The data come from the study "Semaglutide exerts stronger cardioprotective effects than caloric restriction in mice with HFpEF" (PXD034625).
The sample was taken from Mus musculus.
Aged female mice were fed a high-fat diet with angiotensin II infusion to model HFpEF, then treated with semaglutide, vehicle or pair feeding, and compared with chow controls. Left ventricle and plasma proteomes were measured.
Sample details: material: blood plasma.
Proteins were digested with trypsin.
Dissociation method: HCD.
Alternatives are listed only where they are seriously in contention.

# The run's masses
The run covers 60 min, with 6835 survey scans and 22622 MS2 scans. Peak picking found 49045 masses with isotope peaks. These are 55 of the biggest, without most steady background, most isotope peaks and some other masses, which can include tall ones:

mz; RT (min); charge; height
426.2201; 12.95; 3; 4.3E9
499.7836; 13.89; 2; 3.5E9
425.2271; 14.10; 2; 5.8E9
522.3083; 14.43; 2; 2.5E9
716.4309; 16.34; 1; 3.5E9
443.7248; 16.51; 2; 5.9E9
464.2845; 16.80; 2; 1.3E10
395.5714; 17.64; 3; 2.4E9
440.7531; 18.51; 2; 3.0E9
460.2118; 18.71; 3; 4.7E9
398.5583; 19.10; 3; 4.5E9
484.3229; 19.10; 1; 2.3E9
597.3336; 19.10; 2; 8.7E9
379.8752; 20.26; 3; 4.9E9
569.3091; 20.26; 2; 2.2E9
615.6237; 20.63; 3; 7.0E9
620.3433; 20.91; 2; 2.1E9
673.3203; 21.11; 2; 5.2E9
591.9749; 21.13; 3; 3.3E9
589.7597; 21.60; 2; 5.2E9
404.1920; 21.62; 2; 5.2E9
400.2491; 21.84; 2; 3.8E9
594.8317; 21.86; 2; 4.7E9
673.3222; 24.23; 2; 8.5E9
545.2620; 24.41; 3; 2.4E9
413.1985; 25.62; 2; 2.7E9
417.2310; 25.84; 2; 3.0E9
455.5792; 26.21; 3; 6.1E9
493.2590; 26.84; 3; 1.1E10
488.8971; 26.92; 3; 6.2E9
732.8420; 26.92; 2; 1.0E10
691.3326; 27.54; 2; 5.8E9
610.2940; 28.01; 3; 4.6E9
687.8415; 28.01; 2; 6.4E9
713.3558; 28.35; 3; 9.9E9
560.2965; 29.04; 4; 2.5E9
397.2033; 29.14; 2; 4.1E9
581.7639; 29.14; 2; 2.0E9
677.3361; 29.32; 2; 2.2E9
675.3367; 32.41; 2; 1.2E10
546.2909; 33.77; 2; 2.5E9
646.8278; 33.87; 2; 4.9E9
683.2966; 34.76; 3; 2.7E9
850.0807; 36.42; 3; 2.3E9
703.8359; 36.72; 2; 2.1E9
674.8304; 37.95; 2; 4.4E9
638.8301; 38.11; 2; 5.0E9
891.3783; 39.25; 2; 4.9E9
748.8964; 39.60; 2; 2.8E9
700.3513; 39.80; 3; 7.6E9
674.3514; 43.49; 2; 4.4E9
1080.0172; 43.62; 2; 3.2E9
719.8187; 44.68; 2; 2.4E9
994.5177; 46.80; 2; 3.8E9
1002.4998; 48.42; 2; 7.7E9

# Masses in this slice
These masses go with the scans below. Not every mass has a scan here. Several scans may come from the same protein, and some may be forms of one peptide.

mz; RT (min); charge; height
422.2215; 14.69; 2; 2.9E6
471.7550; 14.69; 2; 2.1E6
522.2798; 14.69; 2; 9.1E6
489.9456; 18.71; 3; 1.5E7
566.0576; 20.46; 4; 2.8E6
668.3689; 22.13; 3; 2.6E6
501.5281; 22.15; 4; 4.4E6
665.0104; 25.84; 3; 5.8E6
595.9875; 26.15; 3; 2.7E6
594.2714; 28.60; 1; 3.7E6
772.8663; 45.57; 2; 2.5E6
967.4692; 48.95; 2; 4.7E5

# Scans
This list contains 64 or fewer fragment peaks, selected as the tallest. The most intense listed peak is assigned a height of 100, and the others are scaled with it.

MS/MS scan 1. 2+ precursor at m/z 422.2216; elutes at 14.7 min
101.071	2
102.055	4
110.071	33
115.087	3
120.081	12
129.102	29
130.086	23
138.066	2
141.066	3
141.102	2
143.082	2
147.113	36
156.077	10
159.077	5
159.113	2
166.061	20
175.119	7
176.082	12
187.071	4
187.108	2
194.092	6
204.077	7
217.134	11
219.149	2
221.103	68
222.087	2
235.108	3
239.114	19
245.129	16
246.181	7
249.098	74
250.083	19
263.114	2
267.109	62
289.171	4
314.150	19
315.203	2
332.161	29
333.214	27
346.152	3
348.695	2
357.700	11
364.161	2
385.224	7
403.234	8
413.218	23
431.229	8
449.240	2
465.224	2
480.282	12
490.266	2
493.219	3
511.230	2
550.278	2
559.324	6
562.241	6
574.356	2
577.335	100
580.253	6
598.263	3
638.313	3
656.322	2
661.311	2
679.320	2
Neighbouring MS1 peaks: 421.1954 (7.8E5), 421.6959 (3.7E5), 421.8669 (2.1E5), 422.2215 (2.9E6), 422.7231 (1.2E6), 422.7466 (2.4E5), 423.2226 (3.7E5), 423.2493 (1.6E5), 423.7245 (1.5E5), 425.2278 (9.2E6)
Potential peptides: {"EHPFSVK": "99%"}
Source protein: Alpha-2-macroglobulin-P (A2m, Q6GQT1)
Marked peaks: 147.113 [y1], 246.181 [y2], 333.214 [y3], 480.282 [y4], 577.335 [y5], 289.171 [y5^2], 357.700 [y6^2], 267.109 [b2], 364.161 [b3], 511.230 [b4], 598.263 [b5], 129.102 [y1-H2O], 130.086 [y1-NH3], 315.203 [y3-H2O], 559.324 [y5-H2O], 348.695 [y6-H2O^2], 249.098 [b2-H2O], 346.152 [b3-H2O], 493.219 [b4-H2O], 580.253 [b5-H2O], 679.320 [b6-H2O], 102.055 [a1], 239.114 [a2], 413.218 [precursor-H2O^2], 159.113 [int. SV-CO], 187.108 [int. SV], 217.134 [int. PF-CO], 235.108 [int. FS], 245.129 [int. PF], 314.150 [int. PFS-H2O], 332.161 [int. PFS], 431.229 [int. PFSV], 110.071 [imm. H], 120.081 [imm. F]

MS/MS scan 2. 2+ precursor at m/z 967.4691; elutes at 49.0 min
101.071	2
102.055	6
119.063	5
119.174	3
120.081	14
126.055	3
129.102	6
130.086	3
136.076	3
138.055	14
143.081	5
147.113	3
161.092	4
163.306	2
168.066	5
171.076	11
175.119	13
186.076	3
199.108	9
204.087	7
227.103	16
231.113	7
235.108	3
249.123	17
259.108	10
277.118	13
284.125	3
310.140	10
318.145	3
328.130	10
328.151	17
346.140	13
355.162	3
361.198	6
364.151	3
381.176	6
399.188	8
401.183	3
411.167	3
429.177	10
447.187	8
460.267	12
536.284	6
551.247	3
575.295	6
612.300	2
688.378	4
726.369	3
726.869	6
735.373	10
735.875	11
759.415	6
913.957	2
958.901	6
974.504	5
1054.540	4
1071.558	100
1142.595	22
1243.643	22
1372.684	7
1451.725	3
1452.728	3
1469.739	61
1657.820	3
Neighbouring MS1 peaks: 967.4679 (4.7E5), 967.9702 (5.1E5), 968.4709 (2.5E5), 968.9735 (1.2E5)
Potential peptides: {"EFSTPETAPSQALDVWR": "99%"}
Source protein: Oncostatin-M-specific receptor subunit beta (Osmr, O70458)
Marked peaks: 175.119 [y1], 361.198 [y2], 460.267 [y3], 575.295 [y4], 688.378 [y5], 759.415 [y6], 974.504 [y8], 1071.558 [y9], 536.284 [y9^2], 1142.595 [y10], 1243.643 [y11], 1372.684 [y12], 1469.739 [y13], 735.373 [y13^2], 1657.820 [y15], 277.118 [b2], 364.151 [b3], 1054.540 [y9-NH3], 1451.725 [y13-H2O], 726.369 [y13-H2O^2], 259.108 [b2-H2O], 346.140 [b3-H2O], 447.187 [b4-H2O], 102.055 [a1], 249.123 [a2], 199.108 [int. TP], 227.103 [int. PE], 235.108 [int. FS], 310.140 [int. TPE-H2O], 328.151 [int. TPE], 399.188 [int. PETA], 401.183 [int. DVW], 612.300 [int. PSQALD], 101.071 [imm. Q], 120.081 [imm. F], 726.869 [y13-H2O^2 13C], 735.875 [y13^2 13C], 1452.728 [y13-H2O 13C]

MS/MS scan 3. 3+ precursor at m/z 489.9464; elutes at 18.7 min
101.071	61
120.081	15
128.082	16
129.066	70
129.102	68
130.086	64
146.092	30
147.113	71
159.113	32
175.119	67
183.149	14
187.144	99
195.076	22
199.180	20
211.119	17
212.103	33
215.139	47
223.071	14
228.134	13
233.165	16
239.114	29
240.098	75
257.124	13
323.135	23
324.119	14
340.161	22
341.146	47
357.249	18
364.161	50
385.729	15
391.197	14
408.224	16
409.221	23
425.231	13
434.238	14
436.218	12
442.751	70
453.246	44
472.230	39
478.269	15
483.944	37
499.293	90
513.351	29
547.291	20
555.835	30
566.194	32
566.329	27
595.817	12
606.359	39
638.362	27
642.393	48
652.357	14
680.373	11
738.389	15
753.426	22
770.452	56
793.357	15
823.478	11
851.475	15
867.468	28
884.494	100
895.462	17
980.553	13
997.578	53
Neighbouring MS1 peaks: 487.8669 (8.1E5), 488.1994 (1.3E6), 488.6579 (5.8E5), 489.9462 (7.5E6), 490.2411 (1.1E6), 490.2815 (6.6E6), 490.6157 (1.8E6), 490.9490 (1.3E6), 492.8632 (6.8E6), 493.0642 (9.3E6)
Potential peptides: {"QQTLLNQERPIK": "99%"}
Source protein: Fibrinogen beta chain (Fgb, Q8K0E8)
Marked peaks: 147.113 [y1], 357.249 [y3], 513.351 [y4], 642.393 [y5], 770.452 [y6], 385.729 [y6^2], 884.494 [y7], 442.751 [y7^2], 997.578 [y8], 499.293 [y8^2], 555.835 [y9^2], 606.359 [y10^2], 257.124 [b2], 129.102 [y1-H2O], 130.086 [y1-NH3], 753.426 [y6-NH3], 867.468 [y7-NH3], 434.238 [y7-NH3^2], 980.553 [y8-NH3], 239.114 [b2-H2O], 240.098 [b2-NH3], 340.161 [b3-H2O], 341.146 [b3-NH3], 453.246 [b4-H2O], 566.329 [b5-H2O], 680.373 [b6-H2O], 547.291 [b9-H2O^2], 595.817 [b10-H2O^2], 652.357 [b11-H2O^2], 101.071 [a1], 483.944 [precursor-H2O^3], 187.144 [int. TL-CO], 215.139 [int. TL], 228.134 [int. LN]

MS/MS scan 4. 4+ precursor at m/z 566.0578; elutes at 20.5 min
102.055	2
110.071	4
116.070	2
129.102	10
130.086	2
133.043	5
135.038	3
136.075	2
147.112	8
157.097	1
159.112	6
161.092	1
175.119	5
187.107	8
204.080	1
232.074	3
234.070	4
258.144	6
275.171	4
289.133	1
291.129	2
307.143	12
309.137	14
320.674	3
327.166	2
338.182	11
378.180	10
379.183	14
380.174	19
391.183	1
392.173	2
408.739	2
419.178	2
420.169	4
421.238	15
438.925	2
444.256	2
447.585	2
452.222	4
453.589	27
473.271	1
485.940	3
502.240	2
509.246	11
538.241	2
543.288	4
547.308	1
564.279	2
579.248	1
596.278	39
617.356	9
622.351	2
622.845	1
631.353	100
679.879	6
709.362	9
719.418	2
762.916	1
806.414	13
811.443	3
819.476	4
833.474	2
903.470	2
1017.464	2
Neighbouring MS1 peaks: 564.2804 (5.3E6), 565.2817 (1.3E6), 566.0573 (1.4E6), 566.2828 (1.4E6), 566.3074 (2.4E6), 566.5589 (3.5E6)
Potential peptides: {"RKEEPPSLRPAPPPISGGGYR": "99%"}
Source protein: Fibrinogen beta chain (Fgb, Q8K0E8)
Marked peaks: 175.119 [y1], 338.182 [y2], 452.222 [y4], 509.246 [y5], 596.278 [y6], 709.362 [y7], 806.414 [y8], 903.470 [y9], 762.916 [y15^2], 811.443 [y16^2], 543.288 [b4], 320.674 [b5^2], 547.308 [b9^2], 631.353 [b11^2], 421.238 [b11^3], 679.879 [b12^2], 453.589 [b12^3], 485.940 [b13^3], 833.474 [b15^2], 378.180 [y3-NH3], 579.248 [y6-NH3], 622.351 [b11-H2O^2], 622.845 [b11-NH3^2], 258.144 [int. KE], 102.055 [imm. E], 136.075 [imm. Y]

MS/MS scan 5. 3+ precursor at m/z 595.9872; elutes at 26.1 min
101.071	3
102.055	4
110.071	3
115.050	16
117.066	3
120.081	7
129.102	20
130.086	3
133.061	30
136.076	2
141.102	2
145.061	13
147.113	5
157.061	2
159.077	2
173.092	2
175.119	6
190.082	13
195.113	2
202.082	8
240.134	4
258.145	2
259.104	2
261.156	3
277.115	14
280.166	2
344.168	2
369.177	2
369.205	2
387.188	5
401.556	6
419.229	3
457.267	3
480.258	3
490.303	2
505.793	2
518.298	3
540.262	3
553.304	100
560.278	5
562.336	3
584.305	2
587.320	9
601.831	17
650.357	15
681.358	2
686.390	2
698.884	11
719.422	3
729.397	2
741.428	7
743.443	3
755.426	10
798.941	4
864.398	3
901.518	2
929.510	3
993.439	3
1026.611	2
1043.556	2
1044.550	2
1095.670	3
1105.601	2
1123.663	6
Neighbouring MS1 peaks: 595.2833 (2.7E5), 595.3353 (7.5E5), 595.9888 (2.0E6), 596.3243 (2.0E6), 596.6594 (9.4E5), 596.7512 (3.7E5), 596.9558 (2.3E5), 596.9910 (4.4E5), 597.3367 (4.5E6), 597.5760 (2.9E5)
Potential peptides: {"KEEPPSLRPAPPPISGGG": "99%"}
Source protein: Fibrinogen beta chain (Fgb, Q8K0E8)
Marked peaks: 133.061 [y2], 190.082 [y3], 277.115 [y4], 584.305 [y7], 681.358 [y8], 258.145 [b2], 387.188 [b3], 1105.601 [b10], 553.304 [b10^2], 601.831 [b11^2], 650.357 [b12^2], 698.884 [b13^2], 755.426 [b14^2], 798.941 [b15^2], 115.050 [y2-H2O], 259.104 [y4-H2O], 240.134 [b2-H2O], 369.177 [b3-H2O], 117.066 [int. SG-CO], 145.061 [int. SG], 195.113 [int. PP], 202.082 [int. SGG], 102.055 [imm. E]

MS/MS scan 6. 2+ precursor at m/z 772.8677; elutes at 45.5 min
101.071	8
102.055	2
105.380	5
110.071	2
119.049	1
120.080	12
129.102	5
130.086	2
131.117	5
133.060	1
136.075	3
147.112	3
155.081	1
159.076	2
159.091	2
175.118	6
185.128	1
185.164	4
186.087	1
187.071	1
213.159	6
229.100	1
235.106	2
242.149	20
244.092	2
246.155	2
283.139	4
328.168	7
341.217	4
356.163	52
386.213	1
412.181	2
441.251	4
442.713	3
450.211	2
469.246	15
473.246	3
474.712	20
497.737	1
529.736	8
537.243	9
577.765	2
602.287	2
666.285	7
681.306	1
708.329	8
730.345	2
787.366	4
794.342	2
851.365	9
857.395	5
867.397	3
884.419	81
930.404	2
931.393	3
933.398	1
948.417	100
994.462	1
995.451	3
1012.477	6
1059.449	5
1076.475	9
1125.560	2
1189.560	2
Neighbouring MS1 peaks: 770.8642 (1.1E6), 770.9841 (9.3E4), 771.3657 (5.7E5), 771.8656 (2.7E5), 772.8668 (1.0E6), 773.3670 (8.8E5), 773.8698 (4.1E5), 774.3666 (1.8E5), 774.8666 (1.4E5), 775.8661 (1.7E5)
Potential peptides: {"C(+39.99)IVLQPGQESGM(+15.99)AR": "40%"}
Source protein: Isoform 3 of Interferon alpha/beta receptor 2 (Ifnar2, O35664-3), if the peptide is right
Marked peaks: 175.118 [y1], 246.155 [y2], 450.211 [y4], 537.243 [y5], 666.285 [y6], 794.342 [y7], 851.365 [y8], 948.417 [y9], 474.712 [y9^2], 1076.475 [y10], 1189.560 [y11], 356.163 [b3], 469.246 [b4], 386.213 [y4-CH4SO], 473.246 [y5-CH4SO], 602.287 [y6-CH4SO], 730.345 [y7-CH4SO], 787.366 [y8-CH4SO], 884.419 [y9-CH4SO], 930.404 [y9-H2O], 931.393 [y9-NH3], 442.713 [y9-CH4SO^2], 1012.477 [y10-CH4SO], 1059.449 [y10-NH3], 529.736 [y10-H2O^2], 1125.560 [y11-CH4SO], 229.100 [a2], 328.168 [a3], 441.251 [a4], 155.081 [int. PG], 185.164 [int. IV-CO], 186.087 [int. GQ], 213.159 [int. IV], 242.149 [int. LQ], 283.139 [int. QPG], 341.217 [int. VLQ], 412.181 [int. PGQE], 101.071 [imm. Q], 102.055 [imm. E]

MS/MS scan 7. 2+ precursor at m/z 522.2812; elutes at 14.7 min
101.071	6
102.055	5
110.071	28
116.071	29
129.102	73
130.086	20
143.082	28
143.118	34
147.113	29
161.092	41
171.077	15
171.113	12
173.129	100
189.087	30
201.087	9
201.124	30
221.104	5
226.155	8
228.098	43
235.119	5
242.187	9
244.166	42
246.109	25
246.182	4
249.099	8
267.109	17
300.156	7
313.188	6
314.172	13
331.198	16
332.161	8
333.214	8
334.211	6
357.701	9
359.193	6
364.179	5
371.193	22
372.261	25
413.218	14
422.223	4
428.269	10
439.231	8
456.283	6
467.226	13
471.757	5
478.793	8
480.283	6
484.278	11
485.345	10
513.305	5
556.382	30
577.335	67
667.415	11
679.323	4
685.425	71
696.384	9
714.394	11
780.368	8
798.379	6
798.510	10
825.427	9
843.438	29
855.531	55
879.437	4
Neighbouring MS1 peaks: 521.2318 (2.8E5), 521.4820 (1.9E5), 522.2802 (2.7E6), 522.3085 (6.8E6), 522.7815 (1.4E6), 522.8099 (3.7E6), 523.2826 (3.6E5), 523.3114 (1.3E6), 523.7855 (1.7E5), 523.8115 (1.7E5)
Compared with scan 1, this peptide measures about 200.12 Da heavier. The two peak together, so the shorter may have broken off the longer in the ion source. Shared peaks include scan 1's y1, y2, y3, y4, y5 and y6^2. Moved by the same mass: that scan's b2 to 467.226 (b4 here), b5 to 798.379 (b7 here).
Potential peptides: {"TVEHPFSVK": "99%"}
Source protein: Alpha-2-macroglobulin-P (A2m, Q6GQT1)
Marked peaks: 147.113 [y1], 246.182 [y2], 333.214 [y3], 480.283 [y4], 577.335 [y5], 714.394 [y6], 357.701 [y6^2], 843.438 [y7], 422.223 [y7^2], 471.757 [y8^2], 201.124 [b2], 467.226 [b4], 798.379 [b7], 129.102 [y1-H2O], 130.086 [y1-NH3], 696.384 [y6-H2O], 825.427 [y7-H2O], 413.218 [y7-H2O^2], 780.368 [b7-H2O], 879.437 [b8-H2O], 173.129 [a2], 439.231 [a4], 332.161 [int. PFS], 102.055 [imm. E], 110.071 [imm. H]
Probably co-isolated: STGIEAIKPK (2+, m/z 522.31): 189.087 [b2], 244.166 [y2], 246.109 [b3], 359.193 [b4], 372.261 [y3], 485.345 [y4], 556.382 [y5], 685.425 [y6], 798.510 [y7], 855.531 [y8]

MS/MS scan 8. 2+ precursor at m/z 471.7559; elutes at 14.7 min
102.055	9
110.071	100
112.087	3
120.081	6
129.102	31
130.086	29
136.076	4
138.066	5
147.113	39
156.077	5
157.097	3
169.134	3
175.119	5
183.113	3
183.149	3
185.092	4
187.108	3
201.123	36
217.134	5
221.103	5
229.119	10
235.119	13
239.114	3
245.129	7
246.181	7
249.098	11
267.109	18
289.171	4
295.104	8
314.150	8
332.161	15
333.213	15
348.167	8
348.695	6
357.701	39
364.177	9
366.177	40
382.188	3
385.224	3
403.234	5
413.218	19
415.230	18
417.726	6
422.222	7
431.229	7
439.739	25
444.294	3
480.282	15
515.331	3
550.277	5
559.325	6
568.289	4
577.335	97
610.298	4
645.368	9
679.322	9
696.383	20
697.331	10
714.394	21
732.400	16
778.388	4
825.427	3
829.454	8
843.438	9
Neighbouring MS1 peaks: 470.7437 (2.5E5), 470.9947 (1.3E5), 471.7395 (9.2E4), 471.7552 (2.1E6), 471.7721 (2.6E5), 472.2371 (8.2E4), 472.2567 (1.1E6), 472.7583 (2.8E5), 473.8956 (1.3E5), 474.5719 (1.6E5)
Relative to scan 1, this peptide measures about 99.07 Da heavier. The two peak together, so the shorter may have broken off the longer in the ion source. The peaks in common include scan 1's y1, y2, y3, y4, y5, y5^2 and y6^2. Moved by the same mass: scan 1's b2 to 366.177 (b3 here), b4 to 610.298 (b5 here), b5 to 697.331 (b6 here).
Potential peptides: {"VEHPFSVK": "99%"}
Source protein: Alpha-2-macroglobulin-P (A2m, Q6GQT1)
Marked peaks: 147.113 [y1], 246.181 [y2], 333.213 [y3], 480.282 [y4], 577.335 [y5], 289.171 [y5^2], 714.394 [y6], 357.701 [y6^2], 843.438 [y7], 422.222 [y7^2], 229.119 [b2], 366.177 [b3], 610.298 [b5], 697.331 [b6], 129.102 [y1-H2O], 130.086 [y1-NH3], 559.325 [y5-H2O], 696.383 [y6-H2O], 348.695 [y6-H2O^2], 825.427 [y7-H2O], 413.218 [y7-H2O^2], 348.167 [b3-H2O], 679.322 [b6-H2O], 778.388 [b7-H2O], 201.123 [a2], 187.108 [int. SV], 217.134 [int. PF-CO], 235.119 [int. HP], 239.114 [int. EH-CO], 245.129 [int. PF], 249.098 [int. EH-H2O], 267.109 [int. EH], 314.150 [int. PFS-H2O], 332.161 [int. PFS], 382.188 [int. HPF], 431.229 [int. PFSV], 102.055 [imm. E], 110.071 [imm. H], 120.081 [imm. F]

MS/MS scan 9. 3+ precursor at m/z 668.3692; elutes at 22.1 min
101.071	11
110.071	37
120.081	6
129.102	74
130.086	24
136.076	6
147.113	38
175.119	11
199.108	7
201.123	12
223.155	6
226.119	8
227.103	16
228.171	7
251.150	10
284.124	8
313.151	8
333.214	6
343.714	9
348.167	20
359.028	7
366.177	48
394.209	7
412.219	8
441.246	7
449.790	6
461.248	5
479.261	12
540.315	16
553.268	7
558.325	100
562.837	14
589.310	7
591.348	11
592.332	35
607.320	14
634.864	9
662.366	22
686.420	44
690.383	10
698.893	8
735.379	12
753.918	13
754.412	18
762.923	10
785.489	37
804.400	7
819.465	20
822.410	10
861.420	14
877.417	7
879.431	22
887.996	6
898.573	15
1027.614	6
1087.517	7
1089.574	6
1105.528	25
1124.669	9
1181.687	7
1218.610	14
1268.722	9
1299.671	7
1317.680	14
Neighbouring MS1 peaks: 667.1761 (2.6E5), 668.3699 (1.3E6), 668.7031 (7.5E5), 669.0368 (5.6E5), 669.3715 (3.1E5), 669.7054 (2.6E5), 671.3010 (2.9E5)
Potential peptides: {"EVHLQQSGPELVKPGASVK": "99%"}
Source protein: Anti-H5N1 hemagglutinin monoclonal anitbody H5M9 heavy chain (U5LP42)
Marked peaks: 147.113 [y1], 333.214 [y3], 558.325 [y6], 686.420 [y7], 343.714 [y7^2], 785.489 [y8], 898.573 [y9], 449.790 [y9^2], 1027.614 [y10], 1124.669 [y11], 562.837 [y11^2], 1181.687 [y12], 591.348 [y12^2], 1268.722 [y13], 634.864 [y13^2], 698.893 [y14^2], 762.923 [y15^2], 819.465 [y16^2], 887.996 [y17^2], 592.332 [y17^3], 366.177 [b3], 479.261 [b4], 607.320 [b5], 735.379 [b6], 822.410 [b7], 879.431 [b8], 1105.528 [b10], 553.268 [b10^2], 1218.610 [b11], 1317.680 [b12], 129.102 [y1-H2O], 130.086 [y1-NH3], 228.171 [y2-H2O], 540.315 [y6-H2O], 690.383 [y14-NH3^2], 753.918 [y15-H2O^2], 754.412 [y15-NH3^2], 348.167 [b3-H2O], 461.248 [b4-H2O], 589.310 [b5-H2O], 804.400 [b7-H2O], 861.420 [b8-H2O], 1087.517 [b10-H2O], 1299.671 [b12-H2O], 201.123 [a2], 662.366 [precursor-H2O^3], 199.108 [int. PE-CO], 223.155 [int. HL-CO], 226.119 [int. PGA], 227.103 [int. PE], 251.150 [int. HL], 284.124 [int. GPE], 313.151 [int. PGAS], 412.219 [int. PGASV], 101.071 [imm. Q], 110.071 [imm. H]

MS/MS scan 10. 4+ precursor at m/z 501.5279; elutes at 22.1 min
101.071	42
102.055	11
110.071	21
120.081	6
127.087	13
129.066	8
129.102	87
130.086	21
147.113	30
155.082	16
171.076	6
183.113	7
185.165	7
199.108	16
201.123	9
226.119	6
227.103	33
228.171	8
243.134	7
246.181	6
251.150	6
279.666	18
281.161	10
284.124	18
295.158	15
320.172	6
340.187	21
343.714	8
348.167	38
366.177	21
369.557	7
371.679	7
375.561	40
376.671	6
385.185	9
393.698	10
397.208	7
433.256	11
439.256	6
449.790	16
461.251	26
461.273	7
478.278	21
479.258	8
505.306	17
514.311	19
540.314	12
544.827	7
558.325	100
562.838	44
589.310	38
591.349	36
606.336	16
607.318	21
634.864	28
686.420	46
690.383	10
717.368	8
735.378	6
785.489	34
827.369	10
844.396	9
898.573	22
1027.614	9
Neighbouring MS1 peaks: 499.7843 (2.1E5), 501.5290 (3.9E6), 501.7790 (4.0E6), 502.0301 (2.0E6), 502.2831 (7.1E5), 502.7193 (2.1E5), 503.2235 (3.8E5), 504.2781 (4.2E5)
The same neutral mass as scan 9, at another charge and at about the same time. Recurring here: that scan's y7^2, y8, y9, y9^2, y10, y11^2, y12^2 and y13^2.
Potential peptides: {"EVHLQQSGPELVKPGASVK": "99%"}
Source protein: Anti-H5N1 hemagglutinin monoclonal anitbody H5M9 heavy chain (U5LP42)
Marked peaks: 147.113 [y1], 246.181 [y2], 461.273 [y5], 558.325 [y6], 279.666 [y6^2], 686.420 [y7], 343.714 [y7^2], 785.489 [y8], 898.573 [y9], 449.790 [y9^2], 1027.614 [y10], 514.311 [y10^2], 562.838 [y11^2], 375.561 [y11^3], 591.349 [y12^2], 634.864 [y13^2], 366.177 [b3], 479.258 [b4], 607.318 [b5], 735.378 [b6], 129.102 [y1-H2O], 130.086 [y1-NH3], 228.171 [y2-H2O], 540.314 [y6-H2O], 505.306 [y10-H2O^2], 690.383 [y14-NH3^2], 348.167 [b3-H2O], 461.251 [b4-H2O], 589.310 [b5-H2O], 295.158 [b5-H2O^2], 717.368 [b6-H2O], 102.055 [a1], 201.123 [a2], 127.087 [int. GP-CO], 129.066 [int. GA], 155.082 [int. GP], 199.108 [int. PE-CO], 226.119 [int. PGA], 227.103 [int. PE], 243.134 [int. EL], 251.150 [int. HL], 284.124 [int. GPE], 340.187 [int. PEL], 397.208 [int. GPEL], 439.256 [int. PELV], 478.278 [int. VHLQ], 101.071 [imm. Q], 110.071 [imm. H]

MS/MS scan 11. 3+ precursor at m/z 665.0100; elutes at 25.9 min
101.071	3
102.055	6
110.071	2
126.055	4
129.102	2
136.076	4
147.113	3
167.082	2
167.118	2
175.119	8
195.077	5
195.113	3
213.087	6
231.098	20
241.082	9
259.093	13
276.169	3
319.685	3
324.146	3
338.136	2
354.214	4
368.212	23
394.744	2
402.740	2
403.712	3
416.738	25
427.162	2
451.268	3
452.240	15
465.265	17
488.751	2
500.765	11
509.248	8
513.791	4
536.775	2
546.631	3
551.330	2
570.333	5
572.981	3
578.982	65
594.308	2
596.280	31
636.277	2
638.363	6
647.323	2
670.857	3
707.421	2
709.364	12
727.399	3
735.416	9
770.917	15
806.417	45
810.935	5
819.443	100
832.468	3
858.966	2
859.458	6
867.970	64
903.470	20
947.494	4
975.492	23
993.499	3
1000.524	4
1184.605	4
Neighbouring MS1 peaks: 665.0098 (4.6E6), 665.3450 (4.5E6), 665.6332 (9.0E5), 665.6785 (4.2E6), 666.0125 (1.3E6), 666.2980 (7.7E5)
Compared with scan 4, this peptide measures about 268.19 Da lighter. Shared peaks include that scan's y1, y5, y6, y7, y8 and y9.
Potential peptides: {"EEPPSLRP(+15.99)APPPISGGGYR": "75%"}
Source protein: Fibrinogen beta chain (Fgb, Q8K0E8), if the peptide is right
Marked peaks: 175.119 [y1], 509.248 [y5], 596.280 [y6], 709.364 [y7], 806.417 [y8], 403.712 [y8^2], 903.470 [y9], 452.240 [y9^2], 1000.524 [y10], 500.765 [y10^2], 1184.605 [y12], 670.857 [y13^2], 727.399 [y14^2], 770.917 [y15^2], 819.443 [y16^2], 546.631 [y16^3], 867.970 [y17^2], 578.982 [y17^3], 259.093 [b2], 993.499 [b9], 594.308 [b11^2], 810.935 [y16-NH3^2], 858.966 [y17-H2O^2], 859.458 [y17-NH3^2], 241.082 [b2-H2O], 338.136 [b3-H2O], 975.492 [b9-H2O], 536.775 [b10-H2O^2], 102.055 [a1], 231.098 [a2], 167.118 [int. PP-CO], 195.113 [int. PP], 551.330 [int. PPSLR], 638.363 [int. PSLRP(+15.99)A], 136.076 [imm. Y]

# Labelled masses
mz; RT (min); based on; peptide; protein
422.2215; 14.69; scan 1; EHPFSVK; A2m
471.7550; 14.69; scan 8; VEHPFSVK; A2m
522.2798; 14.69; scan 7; TVEHPFSVK; A2m
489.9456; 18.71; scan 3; QQTLLNQERPIK; Fgb
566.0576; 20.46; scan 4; RKEEPPSLRPAPPPISGGGYR; Fgb
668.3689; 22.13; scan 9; EVHLQQSGPELVKPGASVK; Anti-H5N1 hemagglutinin monoclonal anitbody H5M9 heavy chain (U5LP42)
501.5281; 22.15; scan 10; EVHLQQSGPELVKPGASVK; Anti-H5N1 hemagglutinin monoclonal anitbody H5M9 heavy chain (U5LP42)
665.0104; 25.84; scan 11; EEPPSLRP(+15.99)APPPISGGGYR (uncertain); Fgb, if the peptide is right
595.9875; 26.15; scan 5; KEEPPSLRPAPPPISGGG; Fgb
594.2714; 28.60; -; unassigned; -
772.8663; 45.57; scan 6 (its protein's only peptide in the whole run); C(+39.99)IVLQPGQESGM(+15.99)AR (only a guess); Ifnar2, if the peptide is right (rests on one peptide)
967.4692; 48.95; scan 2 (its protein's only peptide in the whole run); EFSTPETAPSQALDVWR; Osmr (rests on one peptide)

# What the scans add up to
- Scans 1, 7 and 8: 3 peptides of Alpha-2-macroglobulin-P (A2m, Q6GQT1). These scans cover residues 220-228 of its 1474 residues.
- Scans 3, 4 and 5: 3 peptides of Fibrinogen beta chain (Fgb, Q8K0E8). These scans cover residues 42-62 and 103-114 of its 481 residues. Scan 11 may belong here too.